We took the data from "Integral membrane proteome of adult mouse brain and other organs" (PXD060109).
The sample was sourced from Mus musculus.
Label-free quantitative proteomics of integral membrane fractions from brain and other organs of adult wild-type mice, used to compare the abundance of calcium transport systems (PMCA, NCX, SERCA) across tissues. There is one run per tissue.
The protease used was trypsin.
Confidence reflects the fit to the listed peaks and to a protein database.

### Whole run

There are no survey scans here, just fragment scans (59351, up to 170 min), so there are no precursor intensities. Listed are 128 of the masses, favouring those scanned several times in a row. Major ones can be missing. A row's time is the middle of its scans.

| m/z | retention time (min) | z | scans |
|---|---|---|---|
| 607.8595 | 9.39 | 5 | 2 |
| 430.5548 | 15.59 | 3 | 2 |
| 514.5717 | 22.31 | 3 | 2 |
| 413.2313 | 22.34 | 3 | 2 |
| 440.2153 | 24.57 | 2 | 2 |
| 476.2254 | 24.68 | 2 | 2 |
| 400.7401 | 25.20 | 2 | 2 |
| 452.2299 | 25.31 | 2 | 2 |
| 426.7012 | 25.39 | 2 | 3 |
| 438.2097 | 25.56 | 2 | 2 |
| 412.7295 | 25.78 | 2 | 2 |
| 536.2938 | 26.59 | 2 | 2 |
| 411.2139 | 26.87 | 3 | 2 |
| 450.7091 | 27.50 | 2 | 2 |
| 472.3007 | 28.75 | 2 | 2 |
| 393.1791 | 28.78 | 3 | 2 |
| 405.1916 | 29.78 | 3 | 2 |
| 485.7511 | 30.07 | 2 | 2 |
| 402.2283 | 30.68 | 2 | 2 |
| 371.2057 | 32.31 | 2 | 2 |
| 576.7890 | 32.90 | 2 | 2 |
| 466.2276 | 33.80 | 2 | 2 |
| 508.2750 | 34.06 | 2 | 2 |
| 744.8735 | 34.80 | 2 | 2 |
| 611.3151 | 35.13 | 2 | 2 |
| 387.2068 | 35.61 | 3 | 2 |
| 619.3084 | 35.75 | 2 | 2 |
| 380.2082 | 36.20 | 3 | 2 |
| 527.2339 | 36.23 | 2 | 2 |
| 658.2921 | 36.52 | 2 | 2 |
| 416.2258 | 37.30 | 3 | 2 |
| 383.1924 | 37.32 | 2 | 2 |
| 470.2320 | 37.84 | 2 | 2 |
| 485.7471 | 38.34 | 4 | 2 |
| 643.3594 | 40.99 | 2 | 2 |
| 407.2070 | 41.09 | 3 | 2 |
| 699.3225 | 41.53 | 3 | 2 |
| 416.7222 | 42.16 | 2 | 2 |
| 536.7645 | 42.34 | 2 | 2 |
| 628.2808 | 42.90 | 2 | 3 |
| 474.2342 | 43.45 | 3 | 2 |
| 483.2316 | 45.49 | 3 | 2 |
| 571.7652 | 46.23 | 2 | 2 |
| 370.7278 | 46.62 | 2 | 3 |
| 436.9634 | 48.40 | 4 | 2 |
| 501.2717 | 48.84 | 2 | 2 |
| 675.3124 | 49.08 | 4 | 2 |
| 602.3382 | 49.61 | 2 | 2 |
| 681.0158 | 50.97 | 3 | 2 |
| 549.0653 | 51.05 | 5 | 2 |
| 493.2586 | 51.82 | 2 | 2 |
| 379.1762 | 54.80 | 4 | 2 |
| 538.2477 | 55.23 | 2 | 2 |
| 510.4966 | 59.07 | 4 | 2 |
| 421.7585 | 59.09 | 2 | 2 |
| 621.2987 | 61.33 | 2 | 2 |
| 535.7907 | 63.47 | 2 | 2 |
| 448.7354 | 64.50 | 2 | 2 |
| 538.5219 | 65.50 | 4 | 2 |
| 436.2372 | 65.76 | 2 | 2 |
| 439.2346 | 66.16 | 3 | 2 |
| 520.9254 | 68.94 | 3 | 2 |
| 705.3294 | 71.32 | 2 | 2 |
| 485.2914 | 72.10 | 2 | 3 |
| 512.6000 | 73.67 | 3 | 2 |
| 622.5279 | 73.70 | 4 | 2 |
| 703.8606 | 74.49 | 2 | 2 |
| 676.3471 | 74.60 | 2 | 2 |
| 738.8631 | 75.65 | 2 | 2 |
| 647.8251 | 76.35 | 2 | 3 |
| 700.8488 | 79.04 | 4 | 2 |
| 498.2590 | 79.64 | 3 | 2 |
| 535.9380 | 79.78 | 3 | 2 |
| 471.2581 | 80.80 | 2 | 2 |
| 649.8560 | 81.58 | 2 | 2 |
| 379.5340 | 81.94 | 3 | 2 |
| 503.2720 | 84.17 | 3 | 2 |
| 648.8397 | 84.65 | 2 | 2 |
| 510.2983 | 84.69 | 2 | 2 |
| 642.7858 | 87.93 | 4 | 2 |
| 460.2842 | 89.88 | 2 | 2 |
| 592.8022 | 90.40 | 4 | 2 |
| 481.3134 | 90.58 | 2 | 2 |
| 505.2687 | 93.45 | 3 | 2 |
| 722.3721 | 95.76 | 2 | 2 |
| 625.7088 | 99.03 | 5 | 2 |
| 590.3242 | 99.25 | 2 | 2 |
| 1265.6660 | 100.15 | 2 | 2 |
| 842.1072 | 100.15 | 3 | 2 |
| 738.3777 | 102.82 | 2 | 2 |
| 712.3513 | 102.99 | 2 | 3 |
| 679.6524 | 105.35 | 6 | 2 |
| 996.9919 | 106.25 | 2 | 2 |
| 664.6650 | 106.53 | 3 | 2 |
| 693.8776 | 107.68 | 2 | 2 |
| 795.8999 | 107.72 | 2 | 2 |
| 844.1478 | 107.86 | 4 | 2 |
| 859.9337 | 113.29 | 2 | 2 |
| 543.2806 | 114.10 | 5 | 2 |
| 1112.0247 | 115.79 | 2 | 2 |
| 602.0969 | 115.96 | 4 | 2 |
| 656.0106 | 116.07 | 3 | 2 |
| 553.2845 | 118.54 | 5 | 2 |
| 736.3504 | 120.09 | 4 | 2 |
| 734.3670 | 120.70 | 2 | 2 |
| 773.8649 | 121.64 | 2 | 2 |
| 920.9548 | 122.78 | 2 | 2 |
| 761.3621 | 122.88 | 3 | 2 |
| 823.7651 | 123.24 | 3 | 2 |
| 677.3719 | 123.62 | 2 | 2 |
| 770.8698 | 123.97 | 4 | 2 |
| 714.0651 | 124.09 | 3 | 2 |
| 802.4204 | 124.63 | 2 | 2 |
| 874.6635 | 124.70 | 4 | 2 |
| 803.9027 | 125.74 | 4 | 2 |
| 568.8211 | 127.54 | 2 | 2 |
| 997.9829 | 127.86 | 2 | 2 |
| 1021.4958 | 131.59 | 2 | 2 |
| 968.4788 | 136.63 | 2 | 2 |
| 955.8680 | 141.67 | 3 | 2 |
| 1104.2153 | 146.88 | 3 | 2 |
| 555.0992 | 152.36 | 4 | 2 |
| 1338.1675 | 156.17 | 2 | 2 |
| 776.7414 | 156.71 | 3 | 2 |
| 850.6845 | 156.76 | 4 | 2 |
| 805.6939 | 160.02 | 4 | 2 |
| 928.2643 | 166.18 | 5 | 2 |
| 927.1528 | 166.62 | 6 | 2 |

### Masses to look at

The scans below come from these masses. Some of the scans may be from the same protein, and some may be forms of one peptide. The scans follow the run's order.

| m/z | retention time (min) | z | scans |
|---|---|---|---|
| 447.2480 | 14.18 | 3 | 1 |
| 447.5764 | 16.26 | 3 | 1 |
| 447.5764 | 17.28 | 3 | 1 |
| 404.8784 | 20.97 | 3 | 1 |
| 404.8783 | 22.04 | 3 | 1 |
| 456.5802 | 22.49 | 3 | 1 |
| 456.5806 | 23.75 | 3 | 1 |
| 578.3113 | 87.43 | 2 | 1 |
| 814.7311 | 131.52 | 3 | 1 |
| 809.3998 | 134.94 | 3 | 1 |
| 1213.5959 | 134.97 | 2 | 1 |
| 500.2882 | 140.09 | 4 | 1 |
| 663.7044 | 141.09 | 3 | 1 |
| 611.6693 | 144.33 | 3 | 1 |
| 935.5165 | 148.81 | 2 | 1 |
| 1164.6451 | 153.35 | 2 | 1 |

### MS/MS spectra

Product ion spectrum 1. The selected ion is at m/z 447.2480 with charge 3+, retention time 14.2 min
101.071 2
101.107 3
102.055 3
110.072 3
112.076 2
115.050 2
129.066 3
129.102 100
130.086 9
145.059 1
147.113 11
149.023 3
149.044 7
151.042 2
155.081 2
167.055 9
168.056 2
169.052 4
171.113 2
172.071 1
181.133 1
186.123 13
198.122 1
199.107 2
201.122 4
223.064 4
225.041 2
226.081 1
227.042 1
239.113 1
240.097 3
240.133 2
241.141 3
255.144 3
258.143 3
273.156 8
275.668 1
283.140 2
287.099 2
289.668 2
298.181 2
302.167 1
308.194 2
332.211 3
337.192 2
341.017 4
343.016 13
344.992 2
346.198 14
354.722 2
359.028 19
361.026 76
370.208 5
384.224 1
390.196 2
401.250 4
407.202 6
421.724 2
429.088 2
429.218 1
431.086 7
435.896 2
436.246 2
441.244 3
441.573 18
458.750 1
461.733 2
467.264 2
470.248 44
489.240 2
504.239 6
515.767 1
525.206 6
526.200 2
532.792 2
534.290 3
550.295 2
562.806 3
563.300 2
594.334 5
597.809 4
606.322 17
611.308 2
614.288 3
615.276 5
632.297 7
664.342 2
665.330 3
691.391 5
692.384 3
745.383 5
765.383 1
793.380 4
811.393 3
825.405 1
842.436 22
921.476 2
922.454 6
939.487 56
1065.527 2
Likeliest peptide: KSGKPPLQNNEK
ID confidence: 99%
Protein: ATP-binding cassette sub-family D member 3 (Abcd3, P55096)
Fragment matches: 147.11: y1+ +K, 390.20: y3+ +NE, 504.24: y4+ +N, 632.30: y5+ +Q, 745.38: y6+ +L, 842.44: y7+ +P, 421.72: y7++, 939.49: y8+ +P, 470.25: y8++, 534.29: y9++ +K, 562.81: y10++ +G, 606.32: y11++ +S, 273.16: b3+ +KSG, 401.25: b4+ +K, 298.18: b6++ +PP, 354.72: b7++ +L, 532.79: b10++ +QNN, 129.10: y1-H2O+, 130.09: y1-NH3+, 258.14: y2-H2O+, 614.29: y5-H2O+, 615.28: y5-NH3+, 825.41: y7-NH3+, 921.48: y8-H2O+, 922.45: y8-NH3+, 461.73: y8-NH3++, 597.81: y11-NH3++, 198.12: b2-H2O+, 199.11: b2-NH3+, 255.14: b3-H2O+, 384.22: b4-NH3+, 241.14: b5-NH3++, 289.67: b6-NH3++, 467.26: b9-NH3++, 101.11: a1+, 441.24: prec-H2O+++, 441.57: prec-NH3+++, 145.06: internal-SG, 186.12: internal-GK, 308.19: internal-PPL, 370.21: internal-SGKP, 550.30: internal-PPLQN, 664.34: internal-PPLQNN, 101.07: imm(Q), 102.06: imm(E)

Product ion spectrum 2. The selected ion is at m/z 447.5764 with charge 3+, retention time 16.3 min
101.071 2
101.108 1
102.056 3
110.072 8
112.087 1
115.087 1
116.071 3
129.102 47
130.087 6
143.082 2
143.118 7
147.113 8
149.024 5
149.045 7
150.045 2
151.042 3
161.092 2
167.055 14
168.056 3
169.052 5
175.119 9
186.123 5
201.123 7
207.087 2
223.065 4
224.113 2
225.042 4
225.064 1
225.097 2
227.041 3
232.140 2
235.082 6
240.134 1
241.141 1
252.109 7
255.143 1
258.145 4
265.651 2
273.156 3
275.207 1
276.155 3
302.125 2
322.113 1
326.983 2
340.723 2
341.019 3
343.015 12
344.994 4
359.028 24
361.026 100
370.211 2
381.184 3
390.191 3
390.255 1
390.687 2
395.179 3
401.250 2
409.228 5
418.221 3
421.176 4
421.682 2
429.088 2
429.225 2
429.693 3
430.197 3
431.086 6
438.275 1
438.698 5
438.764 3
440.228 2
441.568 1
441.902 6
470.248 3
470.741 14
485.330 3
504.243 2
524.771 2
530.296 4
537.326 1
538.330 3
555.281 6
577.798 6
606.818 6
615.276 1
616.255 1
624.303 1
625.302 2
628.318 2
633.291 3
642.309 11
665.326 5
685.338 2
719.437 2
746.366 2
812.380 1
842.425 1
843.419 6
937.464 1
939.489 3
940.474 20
Relative to scan 1, the neutral mass is about 0.99 Da heavier. The peaks in common include that scan's b3+, b4+, y1+ and y4+. Moved by the same mass, divided by the ion's charge: that scan's y5+ to 633.29, y6+ to 746.37, y7+ to 843.42, y8+ to 940.47, y8++ to 470.74.
Likeliest peptide: KSGKPPLQ[+0.9840]NNEK
ID confidence: 70%
Other contenders: KSGKPPLQN[+0.9840]NEK, probability 20%; KSGKPPLQNN[+0.9840]EK, probability 10%
Positional isomers that this scan does not fully resolve.
Protein: ATP-binding cassette sub-family D member 3 (Abcd3, P55096)
Fragment matches for the first candidate: 147.11: y1+ +K, 276.16: y2+ +E, 504.24: y4+ +NN, 633.29: y5+ +Q[+0.9840], 746.37: y6+ +L, 843.42: y7+ +P, 940.47: y8+ +P, 470.74: y8++, 606.82: y11++ +SGK, 273.16: b3+ +KSG, 401.25: b4+ +K, 129.10: y1-H2O+, 130.09: y1-NH3+, 258.15: y2-H2O+, 615.28: y5-H2O+, 616.26: y5-NH3+, 255.14: b3-H2O+, 241.14: b5-NH3++, 524.77: b10-NH3++, 101.11: a1+, 441.57: prec-H2O+++, 441.90: prec-NH3+++, 102.06: imm(E)

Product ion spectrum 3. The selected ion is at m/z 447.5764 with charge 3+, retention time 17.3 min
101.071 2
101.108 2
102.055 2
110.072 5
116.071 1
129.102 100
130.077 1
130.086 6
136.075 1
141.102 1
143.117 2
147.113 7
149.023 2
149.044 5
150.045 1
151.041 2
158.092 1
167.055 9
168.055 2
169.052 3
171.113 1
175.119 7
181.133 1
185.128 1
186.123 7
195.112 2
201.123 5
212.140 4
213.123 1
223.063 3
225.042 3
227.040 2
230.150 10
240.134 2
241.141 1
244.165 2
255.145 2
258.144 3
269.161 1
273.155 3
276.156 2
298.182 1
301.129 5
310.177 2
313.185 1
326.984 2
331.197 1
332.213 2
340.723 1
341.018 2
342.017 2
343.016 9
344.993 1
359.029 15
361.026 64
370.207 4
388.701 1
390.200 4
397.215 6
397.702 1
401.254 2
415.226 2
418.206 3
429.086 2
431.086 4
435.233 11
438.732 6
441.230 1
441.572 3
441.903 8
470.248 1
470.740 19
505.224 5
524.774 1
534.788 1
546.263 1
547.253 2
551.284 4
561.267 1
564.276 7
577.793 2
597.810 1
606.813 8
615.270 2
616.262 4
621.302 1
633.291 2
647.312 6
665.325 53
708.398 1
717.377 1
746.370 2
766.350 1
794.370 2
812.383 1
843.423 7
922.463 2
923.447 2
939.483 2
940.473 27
Against scan 1, the neutral mass is about 0.99 Da heavier. The peaks in common include that scan's b3+, b4+, b6++, y1+ and y3+. Shifted by that mass: scan 1's y4+ to 505.22, y5+ to 633.29, y6+ to 746.37, y7+ to 843.42, y8+ to 940.47.
Likeliest peptide: KSGKPPLQN[+0.9840]NEK
ID confidence: 90%
Other contenders: KSGKPPLQNN[+0.9840]EK, probability 10%
Positional isomers that this scan does not fully resolve.
Protein: ATP-binding cassette sub-family D member 3 (Abcd3, P55096)
Fragment matches for the first candidate: 147.11: y1+ +K, 276.16: y2+ +E, 390.20: y3+ +N, 505.22: y4+ +N[+0.9840], 633.29: y5+ +Q, 746.37: y6+ +L, 843.42: y7+ +P, 940.47: y8+ +P, 470.74: y8++, 534.79: y9++ +K, 606.81: y11++ +SG, 273.16: b3+ +KSG, 401.25: b4+ +K, 298.18: b6++ +PP, 597.81: b11++, 129.10: y1-H2O+, 130.09: y1-NH3+, 258.14: y2-H2O+, 615.27: y5-H2O+, 616.26: y5-NH3+, 922.46: y8-H2O+, 923.45: y8-NH3+, 255.15: b3-H2O+, 241.14: b5-NH3++, 524.77: b10-NH3++, 101.11: a1+, 441.57: prec-H2O+++, 441.90: prec-NH3+++, 370.21: internal-SGKP, 551.28: internal-PPLQN[+0.9840], 665.33: internal-PPLQN[+0.9840]N, 101.07: imm(Q), 102.06: imm(E)

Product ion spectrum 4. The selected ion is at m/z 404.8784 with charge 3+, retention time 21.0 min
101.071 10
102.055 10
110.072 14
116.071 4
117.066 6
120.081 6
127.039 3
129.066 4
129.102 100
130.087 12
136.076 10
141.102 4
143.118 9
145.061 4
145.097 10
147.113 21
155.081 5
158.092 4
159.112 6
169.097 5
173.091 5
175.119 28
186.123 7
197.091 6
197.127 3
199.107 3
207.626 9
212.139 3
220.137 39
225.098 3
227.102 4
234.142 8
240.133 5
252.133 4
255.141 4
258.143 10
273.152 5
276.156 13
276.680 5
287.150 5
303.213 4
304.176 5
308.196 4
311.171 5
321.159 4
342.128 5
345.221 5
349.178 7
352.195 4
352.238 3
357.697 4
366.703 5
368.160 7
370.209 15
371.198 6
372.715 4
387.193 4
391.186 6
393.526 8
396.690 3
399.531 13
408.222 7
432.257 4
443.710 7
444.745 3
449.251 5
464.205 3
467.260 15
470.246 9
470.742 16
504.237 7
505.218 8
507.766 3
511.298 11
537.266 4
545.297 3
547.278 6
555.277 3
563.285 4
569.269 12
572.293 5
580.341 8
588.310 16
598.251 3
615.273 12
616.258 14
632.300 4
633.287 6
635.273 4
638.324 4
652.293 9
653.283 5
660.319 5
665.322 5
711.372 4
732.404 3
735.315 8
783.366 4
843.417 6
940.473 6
Against scan 3, this peptide measures about 128.09 Da lighter. Shared peaks include scan 3's y1+, y2+, y4+, y5+, y7+, y8+ and y8++. Moved by the same mass: that scan's b3+ to 145.06 (b2+ here), b4+ to 273.15 (b3+ here).
Likeliest peptide: SGKPPLQNN[+0.9840]EK
ID confidence: 90%
Other contenders: SGKPPLQN[+0.9840]NEK, probability 5%
Positional isomers that this scan does not fully resolve.
Protein: ATP-binding cassette sub-family D member 3 (Abcd3, P55096)
Fragment matches for the first candidate: 147.11: y1+ +K, 276.16: y2+ +E, 391.19: y3+ +N[+0.9840], 505.22: y4+ +N, 633.29: y5+ +Q, 843.42: y7+ +PL, 940.47: y8+ +P, 470.74: y8++, 145.06: b2+ +SG, 273.15: b3+ +K, 370.21: b4+ +P, 467.26: b5+ +P, 580.34: b6+ +L, 129.10: y1-H2O+, 130.09: y1-NH3+, 258.14: y2-H2O+, 615.27: y5-H2O+, 616.26: y5-NH3+, 255.14: b3-H2O+, 352.20: b4-H2O+, 449.25: b5-H2O+, 117.07: a2+, 308.20: internal-PPL, 665.32: internal-PPLQNN[+0.9840], 101.07: imm(Q), 102.06: imm(E)

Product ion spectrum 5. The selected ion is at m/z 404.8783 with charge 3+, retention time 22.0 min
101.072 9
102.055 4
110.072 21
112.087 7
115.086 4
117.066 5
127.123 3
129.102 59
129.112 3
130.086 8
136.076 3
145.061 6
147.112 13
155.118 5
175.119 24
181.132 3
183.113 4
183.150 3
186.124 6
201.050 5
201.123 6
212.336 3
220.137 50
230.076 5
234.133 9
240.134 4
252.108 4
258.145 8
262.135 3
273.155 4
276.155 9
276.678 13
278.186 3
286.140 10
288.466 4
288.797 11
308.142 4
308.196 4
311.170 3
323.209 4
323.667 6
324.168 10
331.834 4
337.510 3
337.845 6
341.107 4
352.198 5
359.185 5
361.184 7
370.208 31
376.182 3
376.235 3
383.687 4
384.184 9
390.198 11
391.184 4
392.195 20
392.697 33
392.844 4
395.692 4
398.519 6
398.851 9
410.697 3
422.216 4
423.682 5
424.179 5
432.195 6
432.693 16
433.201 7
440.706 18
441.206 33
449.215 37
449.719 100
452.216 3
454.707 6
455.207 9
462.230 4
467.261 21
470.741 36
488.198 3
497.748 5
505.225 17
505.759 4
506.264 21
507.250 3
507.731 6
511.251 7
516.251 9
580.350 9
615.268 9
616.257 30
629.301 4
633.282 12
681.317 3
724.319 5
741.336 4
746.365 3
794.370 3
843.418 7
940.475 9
Same precursor as scan 4. A modification may sit on another residue here, which would move the fragments between the two sites. Recurring here: that scan's b6+, y1+, y2+, y4+, y5+, y7+, y8+ and y8++.
Likeliest peptide: SGKPPLQN[+0.9840]NEK
ID confidence: 65%
Other contenders: SGKPPLQNN[+0.9840]EK, probability 35%
Positional isomers that this scan does not fully resolve.
Protein: ATP-binding cassette sub-family D member 3 (Abcd3, P55096)
Fragment matches for the first candidate: 147.11: y1+ +K, 276.16: y2+ +E, 390.20: y3+ +N, 505.23: y4+ +N[+0.9840], 633.28: y5+ +Q, 746.37: y6+ +L, 843.42: y7+ +P, 422.22: y7++, 940.48: y8+ +P, 470.74: y8++, 145.06: b2+ +SG, 273.16: b3+ +K, 370.21: b4+ +P, 467.26: b5+ +P, 234.13: b5++, 580.35: b6+ +L, 129.10: y1-H2O+, 130.09: y1-NH3+, 258.15: y2-H2O+, 488.20: y4-NH3+, 615.27: y5-H2O+, 616.26: y5-NH3+, 308.14: y5-H2O++, 462.23: y8-NH3++, 352.20: b4-H2O+, 117.07: a2+, 308.20: internal-PPL, 323.21: internal-KPP, 101.07: imm(Q), 102.06: imm(E)

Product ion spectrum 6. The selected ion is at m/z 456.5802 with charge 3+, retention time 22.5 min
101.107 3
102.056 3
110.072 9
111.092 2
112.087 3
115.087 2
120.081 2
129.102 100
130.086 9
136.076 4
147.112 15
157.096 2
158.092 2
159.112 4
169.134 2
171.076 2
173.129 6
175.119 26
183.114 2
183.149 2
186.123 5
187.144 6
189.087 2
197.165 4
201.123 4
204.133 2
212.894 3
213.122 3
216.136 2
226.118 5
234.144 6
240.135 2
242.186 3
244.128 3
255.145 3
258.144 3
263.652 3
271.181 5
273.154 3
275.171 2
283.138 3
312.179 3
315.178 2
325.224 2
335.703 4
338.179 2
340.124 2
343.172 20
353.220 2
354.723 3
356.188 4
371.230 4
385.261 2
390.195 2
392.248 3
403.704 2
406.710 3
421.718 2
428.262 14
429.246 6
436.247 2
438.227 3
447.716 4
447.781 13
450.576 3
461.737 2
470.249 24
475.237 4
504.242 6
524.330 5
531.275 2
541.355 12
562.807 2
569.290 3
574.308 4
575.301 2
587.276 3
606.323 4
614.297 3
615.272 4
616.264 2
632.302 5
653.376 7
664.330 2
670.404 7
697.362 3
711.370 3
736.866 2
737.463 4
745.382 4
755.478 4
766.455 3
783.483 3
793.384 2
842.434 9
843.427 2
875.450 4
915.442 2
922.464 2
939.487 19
Against scan 1, the neutral mass is about 28.00 Da heavier. Recurring here: that scan's y5+, y6+, y7+, y7++, y8+, y8++, y10++ and y11++. Shifted by that mass, divided by the ion's charge: that scan's b4+ to 429.25, b6++ to 312.18.
Likeliest peptide: [+27.9949]-KSGKPPLQNNEK
ID confidence: 60%
Other contenders: K[+27.9949]SGKPPLQNNEK, probability 25%; KS[+27.9949]GKPPLQNNEK, probability 5%
Positional isomers that this scan does not fully resolve.
Protein: ATP-binding cassette sub-family D member 3 (Abcd3, P55096)
Fragment matches for the first candidate: 147.11: y1+ +K, 390.20: y3+ +NE, 504.24: y4+ +N, 632.30: y5+ +Q, 745.38: y6+ +L, 842.43: y7+ +P, 421.72: y7++, 939.49: y8+ +P, 470.25: y8++, 562.81: y10++ +GK, 606.32: y11++ +S, 157.10: b1+ +[+27.9949]-K, 244.13: b2+ +S, 429.25: b4+ +GK, 263.65: b5++ +P, 312.18: b6++ +P, 130.09: y1-NH3+, 258.14: y2-H2O+, 614.30: y5-H2O+, 615.27: y5-NH3+, 922.46: y8-NH3+, 461.74: y8-NH3++, 226.12: b2-H2O+, 283.14: b3-H2O+, 129.10: a1+, 216.14: a2+, 273.15: a3+, 450.58: prec-H2O+++, 186.12: internal-GK, 101.11: imm(K), 102.06: imm(E)

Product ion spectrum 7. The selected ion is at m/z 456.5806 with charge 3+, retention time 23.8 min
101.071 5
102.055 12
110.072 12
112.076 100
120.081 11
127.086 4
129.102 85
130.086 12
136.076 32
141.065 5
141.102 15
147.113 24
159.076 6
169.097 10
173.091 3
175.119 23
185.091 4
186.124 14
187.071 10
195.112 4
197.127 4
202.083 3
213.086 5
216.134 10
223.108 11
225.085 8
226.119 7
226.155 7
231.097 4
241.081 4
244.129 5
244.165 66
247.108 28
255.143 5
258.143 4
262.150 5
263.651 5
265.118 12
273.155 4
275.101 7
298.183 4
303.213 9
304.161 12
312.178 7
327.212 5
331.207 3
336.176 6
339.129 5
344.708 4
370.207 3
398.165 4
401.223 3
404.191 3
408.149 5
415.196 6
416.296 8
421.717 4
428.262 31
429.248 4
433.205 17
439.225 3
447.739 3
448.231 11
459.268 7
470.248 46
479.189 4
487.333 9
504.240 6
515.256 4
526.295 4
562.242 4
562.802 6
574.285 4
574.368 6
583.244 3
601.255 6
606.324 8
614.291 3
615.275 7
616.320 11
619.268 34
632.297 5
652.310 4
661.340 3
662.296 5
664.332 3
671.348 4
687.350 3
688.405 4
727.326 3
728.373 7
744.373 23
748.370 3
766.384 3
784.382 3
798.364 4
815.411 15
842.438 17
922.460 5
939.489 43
Likeliest peptide: K[+27.9949]SGKPPLQNNEK
ID confidence: 30%
Other contenders: KS[+27.9949]GKPPLQNNEK, probability 30%; [+27.9949]-KSGKPPLQNNEK, probability 20%; KSGK[+27.9949]PPLQNNEK, probability 5%
Positional isomers that this scan does not fully resolve.
Protein: ATP-binding cassette sub-family D member 3 (Abcd3, P55096)
Fragment matches for the first candidate: 147.11: y1+ +K, 504.24: y4+ +NNE, 632.30: y5+ +Q, 842.44: y7+ +PL, 421.72: y7++, 939.49: y8+ +P, 470.25: y8++, 562.80: y10++ +GK, 606.32: y11++ +S, 244.13: b2+ +K[+27.9949]S, 429.25: b4+ +GK, 526.30: b5+ +P, 263.65: b5++, 312.18: b6++ +P, 130.09: y1-NH3+, 258.14: y2-H2O+, 614.29: y5-H2O+, 615.28: y5-NH3+, 922.46: y8-NH3+, 226.12: b2-H2O+, 255.14: b5-NH3++, 129.10: a1+, 216.13: a2+, 273.16: a3+, 370.21: internal-SGKP, 101.07: imm(Q), 102.06: imm(E)

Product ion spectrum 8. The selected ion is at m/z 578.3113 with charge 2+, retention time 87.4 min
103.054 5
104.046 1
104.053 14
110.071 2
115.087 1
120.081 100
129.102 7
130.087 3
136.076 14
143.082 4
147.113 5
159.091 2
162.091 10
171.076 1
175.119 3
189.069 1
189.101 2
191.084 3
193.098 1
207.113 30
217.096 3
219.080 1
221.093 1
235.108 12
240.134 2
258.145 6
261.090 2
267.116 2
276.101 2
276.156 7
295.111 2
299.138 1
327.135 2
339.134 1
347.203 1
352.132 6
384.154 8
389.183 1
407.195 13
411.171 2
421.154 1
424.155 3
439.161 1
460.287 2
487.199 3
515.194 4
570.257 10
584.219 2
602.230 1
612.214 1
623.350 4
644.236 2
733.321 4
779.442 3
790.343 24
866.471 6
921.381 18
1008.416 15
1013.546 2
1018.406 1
Likeliest peptide: AAFSK[+27.9949]YLTAR
ID confidence: 70%
Other contenders: AAFS[+27.9949]KYLTAR, probability 5%
Positional isomers that this scan does not fully resolve.
Protein: ATP-binding cassette sub-family D member 3 (Abcd3, P55096), if the peptide is right
Fragment matches for the first candidate: 175.12: y1+ +R, 347.20: y3+ +TA, 460.29: y4+ +L, 623.35: y5+ +Y, 779.44: y6+ +K[+27.9949], 866.47: y7+ +S, 1013.55: y8+ +F, 143.08: b2+ +AA, 115.09: a2+, 389.18: internal-SK[+27.9949]Y-H2O, 407.20: internal-SK[+27.9949]Y, 120.08: imm(F), 136.08: imm(Y)

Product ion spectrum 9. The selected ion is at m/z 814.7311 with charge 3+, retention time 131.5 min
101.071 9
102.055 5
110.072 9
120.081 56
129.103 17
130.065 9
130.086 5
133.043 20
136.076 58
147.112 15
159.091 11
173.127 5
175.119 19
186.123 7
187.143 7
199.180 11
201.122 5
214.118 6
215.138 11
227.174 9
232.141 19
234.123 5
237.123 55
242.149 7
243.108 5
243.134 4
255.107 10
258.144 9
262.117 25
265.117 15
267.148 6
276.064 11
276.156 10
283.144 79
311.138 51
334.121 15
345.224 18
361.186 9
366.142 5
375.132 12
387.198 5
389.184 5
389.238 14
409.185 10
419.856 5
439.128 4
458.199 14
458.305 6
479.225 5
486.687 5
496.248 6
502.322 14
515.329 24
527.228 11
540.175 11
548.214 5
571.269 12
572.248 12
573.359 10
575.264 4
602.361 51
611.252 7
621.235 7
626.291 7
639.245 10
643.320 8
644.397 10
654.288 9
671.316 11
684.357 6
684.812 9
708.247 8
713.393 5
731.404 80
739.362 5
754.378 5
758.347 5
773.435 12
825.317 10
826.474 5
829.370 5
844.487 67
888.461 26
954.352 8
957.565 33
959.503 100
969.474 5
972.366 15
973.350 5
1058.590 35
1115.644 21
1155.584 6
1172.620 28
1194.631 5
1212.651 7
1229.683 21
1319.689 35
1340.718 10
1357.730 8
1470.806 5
Likeliest peptide: TYC[+57.0215]DVWM[+15.9949]IQNGTLIESGIIGR
ID confidence: 99%
Protein: ATP-binding cassette sub-family D member 3 (Abcd3, P55096)
Fragment matches: 175.12: y1+ +R, 232.14: y2+ +G, 345.22: y3+ +I, 458.31: y4+ +I, 515.33: y5+ +G, 602.36: y6+ +S, 731.40: y7+ +E, 844.49: y8+ +I, 957.57: y9+ +L, 1115.64: y11+ +GT, 1229.68: y12+ +N, 1357.73: y13+ +Q, 1470.81: y14+ +I, 265.12: b2+ +TY, 540.18: b4+ +C[+57.0215]D, 639.25: b5+ +V, 825.32: b6+ +W, 972.37: b7+ +M[+15.9949], 713.39: y7-H2O+, 826.47: y8-H2O+, 1212.65: y12-NH3+, 1340.72: y13-NH3+, 621.24: b5-H2O+, 954.35: b7-H2O+, 237.12: a2+, 611.25: a5+, 258.14: internal-SGI, 375.13: internal-C[+57.0215]DV, 389.18: internal-M[+15.9949]IQ, 439.13: internal-YC[+57.0215]D, 548.21: internal-DVWM[+15.9949], 575.26: internal-WM[+15.9949]IQ, 101.07: imm(Q), 102.06: imm(E), 133.04: imm(C(cam)), 136.08: imm(Y), 159.09: imm(W)
Likely co-fragmented peptide: YFFNVADEAALLEK (2+), giving 147.11: y1+, 276.16: y2+, 311.14: b2+, 389.24: y3+, 502.32: y4+, 572.25: b4+, 573.36: y5+, 644.40: y6+, 671.32: b5+, 773.44: y7+, 888.46: y8+, 959.50: y9+, 1172.62: y11+, 1319.69: y12+

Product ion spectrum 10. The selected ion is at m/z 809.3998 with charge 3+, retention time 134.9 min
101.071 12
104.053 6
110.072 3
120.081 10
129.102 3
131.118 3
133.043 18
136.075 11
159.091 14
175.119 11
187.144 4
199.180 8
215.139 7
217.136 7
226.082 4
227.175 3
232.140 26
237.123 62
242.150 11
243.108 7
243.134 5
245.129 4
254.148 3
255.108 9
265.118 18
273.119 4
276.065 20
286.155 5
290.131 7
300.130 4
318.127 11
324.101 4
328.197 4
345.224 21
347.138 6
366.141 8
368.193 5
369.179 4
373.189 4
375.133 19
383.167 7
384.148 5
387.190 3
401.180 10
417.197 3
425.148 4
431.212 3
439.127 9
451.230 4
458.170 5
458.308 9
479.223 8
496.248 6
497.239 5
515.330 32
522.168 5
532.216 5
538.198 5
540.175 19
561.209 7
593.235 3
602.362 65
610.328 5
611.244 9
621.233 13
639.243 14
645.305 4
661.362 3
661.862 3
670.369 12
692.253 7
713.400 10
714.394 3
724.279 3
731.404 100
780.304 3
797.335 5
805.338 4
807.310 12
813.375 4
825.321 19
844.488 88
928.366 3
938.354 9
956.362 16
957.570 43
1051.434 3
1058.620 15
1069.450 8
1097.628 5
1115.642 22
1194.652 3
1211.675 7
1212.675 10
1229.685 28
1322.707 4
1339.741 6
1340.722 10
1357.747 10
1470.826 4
Compared with scan 9, this peptide measures about 15.99 Da lighter. Recurring here: that scan's y6+, y7+, y8+, y9+, y11+, y12+, y13+ and y14+. Shifted by that mass: scan 9's b7+ to 956.36.
Likeliest peptide: TYC[+57.0215]DVWMIQNGTLIESGIIGR
ID confidence: 99%
Protein: ATP-binding cassette sub-family D member 3 (Abcd3, P55096)
Fragment matches: 175.12: y1+ +R, 232.14: y2+ +G, 345.22: y3+ +I, 458.31: y4+ +I, 515.33: y5+ +G, 602.36: y6+ +S, 731.40: y7+ +E, 844.49: y8+ +I, 957.57: y9+ +L, 1058.62: y10+ +T, 1115.64: y11+ +G, 1229.69: y12+ +N, 1357.75: y13+ +Q, 1470.83: y14+ +I, 265.12: b2+ +TY, 425.15: b3+ +C[+57.0215], 540.18: b4+ +D, 639.24: b5+ +V, 825.32: b6+ +W, 956.36: b7+ +M, 1069.45: b8+ +I, 328.20: y3-NH3+, 713.40: y7-H2O+, 1097.63: y11-H2O+, 1211.68: y12-H2O+, 1339.74: y13-H2O+, 1340.72: y13-NH3+, 670.37: y13-H2O++, 522.17: b4-H2O+, 621.23: b5-H2O+, 807.31: b6-H2O+, 938.35: b7-H2O+, 1051.43: b8-H2O+, 237.12: a2+, 928.37: a7+, 187.14: internal-TL-CO, 199.18: internal-LI-CO, 215.14: internal-TL, 217.14: internal-MI-CO, 227.18: internal-LI, 242.15: internal-IQ, 243.11: internal-QN, 243.13: internal-IE, 245.13: internal-MI, 255.11: internal-NGT-H2O, 273.12: internal-NGT, 276.07: internal-C[+57.0215]D, 286.16: internal-VW, 290.13: internal-WM-CO, 300.13: internal-QNG, 318.13: internal-WM, 324.10: internal-YC[+57.0215], 373.19: internal-MIQ, 375.13: internal-C[+57.0215]DV, 387.19: internal-IESG, 401.18: internal-DVW, 417.20: internal-VWM, 431.21: internal-WMI, 439.13: internal-YC[+57.0215]D, 538.20: internal-YC[+57.0215]DV, 561.21: internal-C[+57.0215]DVW, 101.07: imm(Q), 104.05: imm(M), 133.04: imm(C(cam)), 136.08: imm(Y), 159.09: imm(W), 1212.68: y12-H2O+ 13C

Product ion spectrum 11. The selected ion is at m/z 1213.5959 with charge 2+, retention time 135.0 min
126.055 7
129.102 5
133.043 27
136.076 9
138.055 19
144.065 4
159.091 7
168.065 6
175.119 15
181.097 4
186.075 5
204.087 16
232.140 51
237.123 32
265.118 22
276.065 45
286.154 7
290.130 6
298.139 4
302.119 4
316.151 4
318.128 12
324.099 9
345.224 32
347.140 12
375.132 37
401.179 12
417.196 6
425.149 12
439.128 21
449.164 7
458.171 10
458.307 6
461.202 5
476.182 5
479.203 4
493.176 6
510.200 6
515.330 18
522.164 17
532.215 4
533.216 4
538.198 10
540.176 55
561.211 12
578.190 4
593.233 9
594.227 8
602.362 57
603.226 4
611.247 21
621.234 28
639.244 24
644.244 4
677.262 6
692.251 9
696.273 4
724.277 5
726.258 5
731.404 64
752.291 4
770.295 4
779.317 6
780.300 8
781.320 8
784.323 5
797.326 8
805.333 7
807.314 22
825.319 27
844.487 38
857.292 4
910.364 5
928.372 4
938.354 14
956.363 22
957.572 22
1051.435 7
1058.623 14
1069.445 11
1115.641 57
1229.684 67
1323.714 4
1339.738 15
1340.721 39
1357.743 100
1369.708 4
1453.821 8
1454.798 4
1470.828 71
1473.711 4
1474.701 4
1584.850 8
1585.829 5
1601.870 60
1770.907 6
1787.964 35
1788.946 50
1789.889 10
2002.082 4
The same neutral mass as scan 10, in a different charge state and at about the same time. Shared peaks include that scan's y7+, y8+, y9+, y10+, y11+, y12+, y13+ and y14+.
Likeliest peptide: TYC[+57.0215]DVWMIQNGTLIESGIIGR
ID confidence: 99%
Protein: ATP-binding cassette sub-family D member 3 (Abcd3, P55096)
Fragment matches: 175.12: y1+ +R, 232.14: y2+ +G, 345.22: y3+ +I, 458.31: y4+ +I, 515.33: y5+ +G, 602.36: y6+ +S, 731.40: y7+ +E, 844.49: y8+ +I, 957.57: y9+ +L, 1058.62: y10+ +T, 1115.64: y11+ +G, 1229.68: y12+ +N, 1357.74: y13+ +Q, 1470.83: y14+ +I, 1601.87: y15+ +M, 265.12: b2+ +TY, 425.15: b3+ +C[+57.0215], 540.18: b4+ +D, 639.24: b5+ +V, 825.32: b6+ +W, 956.36: b7+ +M, 1069.45: b8+ +I, 1339.74: y13-H2O+, 1340.72: y13-NH3+, 1584.85: y15-NH3+, 1770.91: y16-NH3+, 522.16: b4-H2O+, 621.23: b5-H2O+, 807.31: b6-H2O+, 938.35: b7-H2O+, 1051.44: b8-H2O+, 237.12: a2+, 611.25: a5+, 797.33: a6+, 928.37: a7+, 276.07: internal-C[+57.0215]D, 286.15: internal-VW, 290.13: internal-WM-CO, 318.13: internal-WM, 324.10: internal-YC[+57.0215], 375.13: internal-C[+57.0215]DV, 401.18: internal-DVW, 417.20: internal-VWM, 439.13: internal-YC[+57.0215]D, 538.20: internal-YC[+57.0215]DV, 561.21: internal-C[+57.0215]DVW, 133.04: imm(C(cam)), 136.08: imm(Y), 159.09: imm(W)

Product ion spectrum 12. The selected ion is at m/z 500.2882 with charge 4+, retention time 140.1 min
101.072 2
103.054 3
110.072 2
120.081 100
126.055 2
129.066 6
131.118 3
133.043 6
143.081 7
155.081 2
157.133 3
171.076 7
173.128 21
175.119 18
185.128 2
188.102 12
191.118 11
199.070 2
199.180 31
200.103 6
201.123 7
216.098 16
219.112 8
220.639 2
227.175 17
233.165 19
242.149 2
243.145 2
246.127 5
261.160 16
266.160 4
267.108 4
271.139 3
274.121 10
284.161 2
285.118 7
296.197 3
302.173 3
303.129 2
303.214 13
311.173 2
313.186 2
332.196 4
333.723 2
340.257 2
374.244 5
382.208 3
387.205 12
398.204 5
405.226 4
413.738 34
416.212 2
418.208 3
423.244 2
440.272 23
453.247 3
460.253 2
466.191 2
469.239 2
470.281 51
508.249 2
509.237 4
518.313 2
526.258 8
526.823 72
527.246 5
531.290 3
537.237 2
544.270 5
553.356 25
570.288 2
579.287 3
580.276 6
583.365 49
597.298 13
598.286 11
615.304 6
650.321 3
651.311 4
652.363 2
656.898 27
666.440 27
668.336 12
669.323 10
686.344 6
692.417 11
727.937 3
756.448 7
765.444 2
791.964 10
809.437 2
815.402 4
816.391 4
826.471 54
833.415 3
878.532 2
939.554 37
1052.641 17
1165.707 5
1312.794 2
Likeliest peptide: NTSLAGAAFLLLC[+57.0215]LLHKR
ID confidence: 99%
Protein: ATP-binding cassette sub-family D member 3 (Abcd3, P55096)
Fragment matches: 175.12: y1+ +R, 303.21: y2+ +K, 440.27: y3+ +H, 220.64: y3++, 553.36: y4+ +L, 666.44: y5+ +L, 333.72: y5++, 826.47: y6+ +C[+57.0215], 413.74: y6++, 939.55: y7+ +L, 470.28: y7++, 1052.64: y8+ +L, 526.82: y8++, 583.37: y9++ +L, 1312.79: y10+ +F, 656.90: y10++, 692.42: y11++ +A, 727.94: y12++ +A, 756.45: y13++ +G, 791.96: y14++ +A, 216.10: b2+ +NT, 303.13: b3+ +S, 416.21: b4+ +L, 544.27: b6+ +AG, 615.30: b7+ +A, 686.34: b8+ +A, 833.42: b9+ +F, 423.24: y3-NH3+, 809.44: y6-NH3+, 405.23: y6-NH3++, 518.31: y8-NH3++, 199.07: b2-NH3+, 285.12: b3-H2O+, 398.20: b4-H2O+, 469.24: b5-H2O+, 526.26: b6-H2O+, 527.25: b6-NH3+, 597.30: b7-H2O+, 598.29: b7-NH3+, 668.34: b8-H2O+, 669.32: b8-NH3+, 815.40: b9-H2O+, 816.39: b9-NH3+, 188.10: a2+, 101.07: internal-AG-CO, 129.07: internal-AG, 143.08: internal-AA, 157.13: internal-LA-CO, 173.13: internal-SL-CO, 185.13: internal-LA, 191.12: internal-AF-CO, 199.18: internal-LL-CO, 200.10: internal-AGA, 201.12: internal-SL, 219.11: internal-AF, 227.18: internal-LL, 233.17: internal-FL-CO, 242.15: internal-LAG, 246.13: internal-LC[+57.0215]-CO, 261.16: internal-FL, 266.16: internal-HK, 271.14: internal-AGAA, 274.12: internal-LC[+57.0215], 284.16: internal-TSL-H2O, 302.17: internal-TSL, 313.19: internal-LAGA, 332.20: internal-AFL, 340.26: internal-LLL, 374.24: internal-FLL, 387.21: internal-LLC[+57.0215], 110.07: imm(H), 120.08: imm(F), 133.04: imm(C(cam))

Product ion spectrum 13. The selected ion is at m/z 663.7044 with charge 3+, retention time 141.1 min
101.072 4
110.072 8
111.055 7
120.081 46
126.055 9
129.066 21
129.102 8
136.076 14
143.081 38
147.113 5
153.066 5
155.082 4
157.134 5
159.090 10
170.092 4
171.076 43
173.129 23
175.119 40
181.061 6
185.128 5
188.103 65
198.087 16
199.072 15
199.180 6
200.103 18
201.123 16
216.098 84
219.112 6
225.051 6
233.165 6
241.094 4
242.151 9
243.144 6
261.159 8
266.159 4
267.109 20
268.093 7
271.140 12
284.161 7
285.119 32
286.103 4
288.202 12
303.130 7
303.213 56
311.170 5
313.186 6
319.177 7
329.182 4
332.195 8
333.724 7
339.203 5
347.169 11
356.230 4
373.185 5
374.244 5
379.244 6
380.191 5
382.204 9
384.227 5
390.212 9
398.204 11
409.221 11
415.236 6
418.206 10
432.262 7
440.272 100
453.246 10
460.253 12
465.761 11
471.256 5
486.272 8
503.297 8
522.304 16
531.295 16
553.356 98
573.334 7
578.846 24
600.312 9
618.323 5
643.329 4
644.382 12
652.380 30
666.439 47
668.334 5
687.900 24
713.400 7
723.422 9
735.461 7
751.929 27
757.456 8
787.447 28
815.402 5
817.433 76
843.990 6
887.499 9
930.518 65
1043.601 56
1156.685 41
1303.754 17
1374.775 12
Against scan 12, this peptide measures about 9.03 Da lighter. Shared peaks include scan 12's b2+, b3+, y1+, y2+, y3+, y4+, y5+ and y5++. Moved by the same mass, divided by the ion's charge: that scan's y6+ to 817.43, y6++ to 409.22, y7+ to 930.52, y7++ to 465.76, y8+ to 1043.60.
Likeliest peptide: NTSLAGAAFLLLC[+47.9847]LLHKR
ID confidence: 90%
Protein: ATP-binding cassette sub-family D member 3 (Abcd3, P55096)
Fragment matches: 175.12: y1+ +R, 303.21: y2+ +K, 440.27: y3+ +H, 553.36: y4+ +L, 666.44: y5+ +L, 333.72: y5++, 817.43: y6+ +C[+47.9847], 409.22: y6++, 930.52: y7+ +L, 465.76: y7++, 1043.60: y8+ +L, 522.30: y8++, 1156.69: y9+ +L, 578.85: y9++, 1303.75: y10+ +F, 652.38: y10++, 687.90: y11++ +A, 723.42: y12++ +A, 751.93: y13++ +G, 787.45: y14++ +A, 843.99: y15++ +L, 887.50: y16++ +S, 216.10: b2+ +NT, 303.13: b3+ +S, 198.09: b2-H2O+, 199.07: b2-NH3+, 285.12: b3-H2O+, 286.10: b3-NH3+, 398.20: b4-H2O+, 668.33: b8-H2O+, 815.40: b9-H2O+, 188.10: a2+, 101.07: internal-AG-CO, 129.07: internal-AG, 143.08: internal-AA, 157.13: internal-LA-CO, 173.13: internal-SL-CO, 185.13: internal-LA, 200.10: internal-AGA, 201.12: internal-SL, 219.11: internal-AF, 233.17: internal-FL-CO, 242.15: internal-LAG, 261.16: internal-FL, 266.16: internal-HK, 271.14: internal-AGAA, 313.19: internal-LAGA, 329.18: internal-SLAG, 332.20: internal-AFL, 347.17: internal-GAAF, 374.24: internal-FLL, 379.24: internal-LHK, 110.07: imm(H), 120.08: imm(F)

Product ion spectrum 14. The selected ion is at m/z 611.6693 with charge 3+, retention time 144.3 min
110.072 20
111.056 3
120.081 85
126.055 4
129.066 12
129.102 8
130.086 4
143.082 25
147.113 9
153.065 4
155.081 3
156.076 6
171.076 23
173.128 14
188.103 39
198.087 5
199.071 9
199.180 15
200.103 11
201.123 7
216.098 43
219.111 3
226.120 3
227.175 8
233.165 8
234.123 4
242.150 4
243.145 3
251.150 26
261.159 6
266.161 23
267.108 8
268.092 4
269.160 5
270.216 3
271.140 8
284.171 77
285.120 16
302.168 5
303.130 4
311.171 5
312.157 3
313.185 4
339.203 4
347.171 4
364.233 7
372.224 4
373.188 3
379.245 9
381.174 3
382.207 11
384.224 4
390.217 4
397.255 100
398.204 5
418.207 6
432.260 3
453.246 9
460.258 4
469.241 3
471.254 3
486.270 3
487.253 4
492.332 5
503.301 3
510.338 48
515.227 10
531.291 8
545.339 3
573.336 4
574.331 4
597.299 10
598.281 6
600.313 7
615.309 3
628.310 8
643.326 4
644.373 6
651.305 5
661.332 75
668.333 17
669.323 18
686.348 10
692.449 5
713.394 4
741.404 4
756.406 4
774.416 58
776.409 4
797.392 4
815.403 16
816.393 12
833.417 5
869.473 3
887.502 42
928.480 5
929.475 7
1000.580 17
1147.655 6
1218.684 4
Against scan 13, the neutral mass is about 156.11 Da lighter. The peaks in common include scan 13's b2+ and b3+. Moved by the same mass: that scan's y2+ to 147.11 (y1+ here), y3+ to 284.17 (y2+ here), y4+ to 397.26 (y3+ here), y5+ to 510.34 (y4+ here), y6+ to 661.33 (y5+ here).
Likeliest peptide: NTSLAGAAFLLLC[+47.9847]LLHK
ID confidence: 90%
Protein: ATP-binding cassette sub-family D member 3 (Abcd3, P55096)
Fragment matches: 147.11: y1+ +K, 284.17: y2+ +H, 397.26: y3+ +L, 510.34: y4+ +L, 661.33: y5+ +C[+47.9847], 774.42: y6+ +L, 887.50: y7+ +L, 1000.58: y8+ +L, 1147.66: y9+ +F, 574.33: y9++, 1218.68: y10+ +A, 216.10: b2+ +NT, 303.13: b3+ +S, 487.25: b5+ +LA, 615.31: b7+ +GA, 686.35: b8+ +A, 833.42: b9+ +F, 129.10: y1-H2O+, 130.09: y1-NH3+, 266.16: y2-H2O+, 379.25: y3-H2O+, 492.33: y4-H2O+, 198.09: b2-H2O+, 199.07: b2-NH3+, 285.12: b3-H2O+, 398.20: b4-H2O+, 469.24: b5-H2O+, 597.30: b7-H2O+, 598.28: b7-NH3+, 668.33: b8-H2O+, 669.32: b8-NH3+, 815.40: b9-H2O+, 816.39: b9-NH3+, 928.48: b10-H2O+, 929.48: b10-NH3+, 188.10: a2+, 129.07: internal-AG, 143.08: internal-AA, 173.13: internal-SL-CO, 199.18: internal-LL-CO, 200.10: internal-AGA, 201.12: internal-SL, 219.11: internal-AF, 227.18: internal-LL, 233.17: internal-FL-CO, 242.15: internal-LAG, 251.15: internal-LH, 261.16: internal-FL, 271.14: internal-AGAA, 302.17: internal-TSL, 313.19: internal-LAGA, 347.17: internal-GAAF, 364.23: internal-LLH, 515.23: internal-C[+47.9847]LLH, 110.07: imm(H), 120.08: imm(F)

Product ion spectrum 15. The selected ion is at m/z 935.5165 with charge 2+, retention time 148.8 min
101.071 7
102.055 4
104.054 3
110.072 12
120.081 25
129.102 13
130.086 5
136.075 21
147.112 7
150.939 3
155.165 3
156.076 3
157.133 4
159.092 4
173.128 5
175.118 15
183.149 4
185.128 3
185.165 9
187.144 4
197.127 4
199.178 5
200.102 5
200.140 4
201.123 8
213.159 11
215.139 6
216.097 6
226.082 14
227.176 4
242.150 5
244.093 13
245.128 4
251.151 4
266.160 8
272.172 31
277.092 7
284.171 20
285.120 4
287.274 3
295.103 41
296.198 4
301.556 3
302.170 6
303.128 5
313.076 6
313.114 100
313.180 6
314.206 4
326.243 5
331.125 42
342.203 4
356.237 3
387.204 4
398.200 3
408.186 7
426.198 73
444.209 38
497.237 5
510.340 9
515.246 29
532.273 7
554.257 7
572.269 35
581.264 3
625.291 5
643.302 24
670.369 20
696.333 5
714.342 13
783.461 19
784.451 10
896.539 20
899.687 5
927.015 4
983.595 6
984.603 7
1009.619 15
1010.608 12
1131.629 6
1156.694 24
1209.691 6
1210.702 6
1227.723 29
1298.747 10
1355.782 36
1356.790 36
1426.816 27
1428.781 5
Against scan 14, this peptide measures about 37.03 Da heavier. The peaks in common include scan 14's y1+, y2+ and y4+.
Likeliest peptide: [+27.9949]-NTSLAGAAFLLLC[+57.0215]LLHK
ID confidence: 90%
Protein: ATP-binding cassette sub-family D member 3 (Abcd3, P55096)
Fragment matches: 147.11: y1+ +K, 284.17: y2+ +H, 510.34: y4+ +LL, 670.37: y5+ +C[+57.0215], 783.46: y6+ +L, 896.54: y7+ +L, 1009.62: y8+ +L, 1156.69: y9+ +F, 1227.72: y10+ +A, 1298.75: y11+ +A, 1355.78: y12+ +G, 1426.82: y13+ +A, 244.09: b2+ +[+27.9949]-NT, 331.13: b3+ +S, 444.21: b4+ +L, 515.25: b5+ +A, 572.27: b6+ +G, 643.30: b7+ +A, 714.34: b8+ +A, 129.10: y1-H2O+, 130.09: y1-NH3+, 266.16: y2-H2O+, 1210.70: y10-NH3+, 226.08: b2-H2O+, 313.11: b3-H2O+, 426.20: b4-H2O+, 497.24: b5-H2O+, 554.26: b6-H2O+, 625.29: b7-H2O+, 696.33: b8-H2O+, 216.10: a2+, 303.13: a3+, 927.02: prec-NH3++, 157.13: internal-LA-CO, 173.13: internal-SL-CO, 185.13: internal-LA, 199.18: internal-LL-CO, 200.10: internal-AGA, 201.12: internal-SL, 227.18: internal-LL, 242.15: internal-LAG, 251.15: internal-LH, 302.17: internal-TSL, 387.20: internal-LLC[+57.0215], 110.07: imm(H), 120.08: imm(F), 1356.79: y12+ 13C

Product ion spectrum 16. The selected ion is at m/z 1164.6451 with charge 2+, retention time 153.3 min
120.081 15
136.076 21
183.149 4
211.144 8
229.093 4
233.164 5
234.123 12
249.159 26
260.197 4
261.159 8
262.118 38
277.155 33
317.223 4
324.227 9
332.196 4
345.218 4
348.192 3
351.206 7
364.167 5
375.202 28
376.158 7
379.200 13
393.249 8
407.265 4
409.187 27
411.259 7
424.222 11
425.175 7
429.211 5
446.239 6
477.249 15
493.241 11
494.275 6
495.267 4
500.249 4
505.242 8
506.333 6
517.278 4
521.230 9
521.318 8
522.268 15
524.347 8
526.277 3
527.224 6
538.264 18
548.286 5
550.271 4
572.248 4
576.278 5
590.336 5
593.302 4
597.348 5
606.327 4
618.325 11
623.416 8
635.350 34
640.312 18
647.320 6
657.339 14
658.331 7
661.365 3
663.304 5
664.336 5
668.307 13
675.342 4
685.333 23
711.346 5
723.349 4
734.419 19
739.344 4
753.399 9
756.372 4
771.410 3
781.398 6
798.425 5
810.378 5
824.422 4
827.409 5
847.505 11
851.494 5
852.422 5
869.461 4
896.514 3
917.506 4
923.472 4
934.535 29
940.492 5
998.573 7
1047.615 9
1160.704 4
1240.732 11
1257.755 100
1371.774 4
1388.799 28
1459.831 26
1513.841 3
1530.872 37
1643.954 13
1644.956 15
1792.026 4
Likeliest peptide: YLFNFIAAMPLISLVNNFLK
ID confidence: 99%
Protein: ATP-binding cassette sub-family D member 3 (Abcd3, P55096)
Fragment matches: 260.20: y2+ +LK, 407.27: y3+ +F, 635.35: y5+ +NN, 734.42: y6+ +V, 847.51: y7+ +L, 934.54: y8+ +S, 1047.62: y9+ +I, 1160.70: y10+ +L, 1257.76: y11+ +P, 1388.80: y12+ +M, 1459.83: y13+ +A, 1530.87: y14+ +A, 1643.95: y15+ +I, 277.16: b2+ +YL, 424.22: b3+ +F, 538.26: b4+ +N, 685.33: b5+ +F, 798.43: b6+ +I, 869.46: b7+ +A, 940.49: b8+ +A, 618.33: y5-NH3+, 917.51: y8-NH3+, 1240.73: y11-NH3+, 1371.77: y12-NH3+, 1513.84: y14-NH3+, 668.31: b5-NH3+, 781.40: b6-NH3+, 852.42: b7-NH3+, 923.47: b8-NH3+, 249.16: a2+, 657.34: a5+, 183.15: internal-PL-CO, 211.14: internal-PL, 229.09: internal-NN, 233.16: internal-LF-CO, 234.12: internal-FN-CO, 261.16: internal-LF, 262.12: internal-FN, 324.23: internal-PLI, 332.20: internal-FIA, 375.20: internal-LFN, 409.19: internal-FNF, 411.26: internal-PLIS, 446.24: internal-NFIA, 522.27: internal-LFNF, 524.35: internal-PLISL, 623.42: internal-PLISLV, 120.08: imm(F), 136.08: imm(Y), 1644.96: y15+ 13C

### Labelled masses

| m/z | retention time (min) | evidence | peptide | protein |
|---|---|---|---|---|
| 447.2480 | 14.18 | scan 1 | KSGKPPLQNNEK | Abcd3 |
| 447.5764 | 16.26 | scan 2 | KSGKPPLQ[+0.9840]NNEK (site uncertain) | Abcd3 |
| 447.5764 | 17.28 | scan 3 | KSGKPPLQN[+0.9840]NEK (site uncertain) | Abcd3 |
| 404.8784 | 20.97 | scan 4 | SGKPPLQNN[+0.9840]EK (site uncertain) | Abcd3 |
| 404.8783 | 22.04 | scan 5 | SGKPPLQN[+0.9840]NEK (site uncertain) | Abcd3 |
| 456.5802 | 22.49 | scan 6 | [+27.9949]-KSGKPPLQNNEK (site uncertain) | Abcd3 |
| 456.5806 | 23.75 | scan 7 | K[+27.9949]SGKPPLQNNEK (site uncertain) | Abcd3 |
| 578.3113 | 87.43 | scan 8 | AAFSK[+27.9949]YLTAR (uncertain) | Abcd3, if the peptide is right |
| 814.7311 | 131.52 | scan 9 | TYC[+57.0215]DVWM[+15.9949]IQNGTLIESGIIGR | Abcd3 |
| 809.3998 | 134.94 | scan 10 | TYC[+57.0215]DVWMIQNGTLIESGIIGR | Abcd3 |
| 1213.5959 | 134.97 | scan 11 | TYC[+57.0215]DVWMIQNGTLIESGIIGR | Abcd3 |
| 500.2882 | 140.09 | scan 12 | NTSLAGAAFLLLC[+57.0215]LLHKR | Abcd3 |
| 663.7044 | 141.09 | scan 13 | NTSLAGAAFLLLC[+47.9847]LLHKR | Abcd3 |
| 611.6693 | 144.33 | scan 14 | NTSLAGAAFLLLC[+47.9847]LLHK | Abcd3 |
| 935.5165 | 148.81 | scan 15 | [+27.9949]-NTSLAGAAFLLLC[+57.0215]LLHK | Abcd3 |
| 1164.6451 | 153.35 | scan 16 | YLFNFIAAMPLISLVNNFLK | Abcd3 |

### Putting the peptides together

- Scans 1, 2, 3, 4, 5, 6, 7, 9, 10, 11, 12, 13, 14, 15 and 16: 6 peptides of ATP-binding cassette sub-family D member 3 (Abcd3, P55096). These scans cover residues 12-29, 39-50, 97-117 and 125-144 of its 659 residues. Scan 8 may belong here too.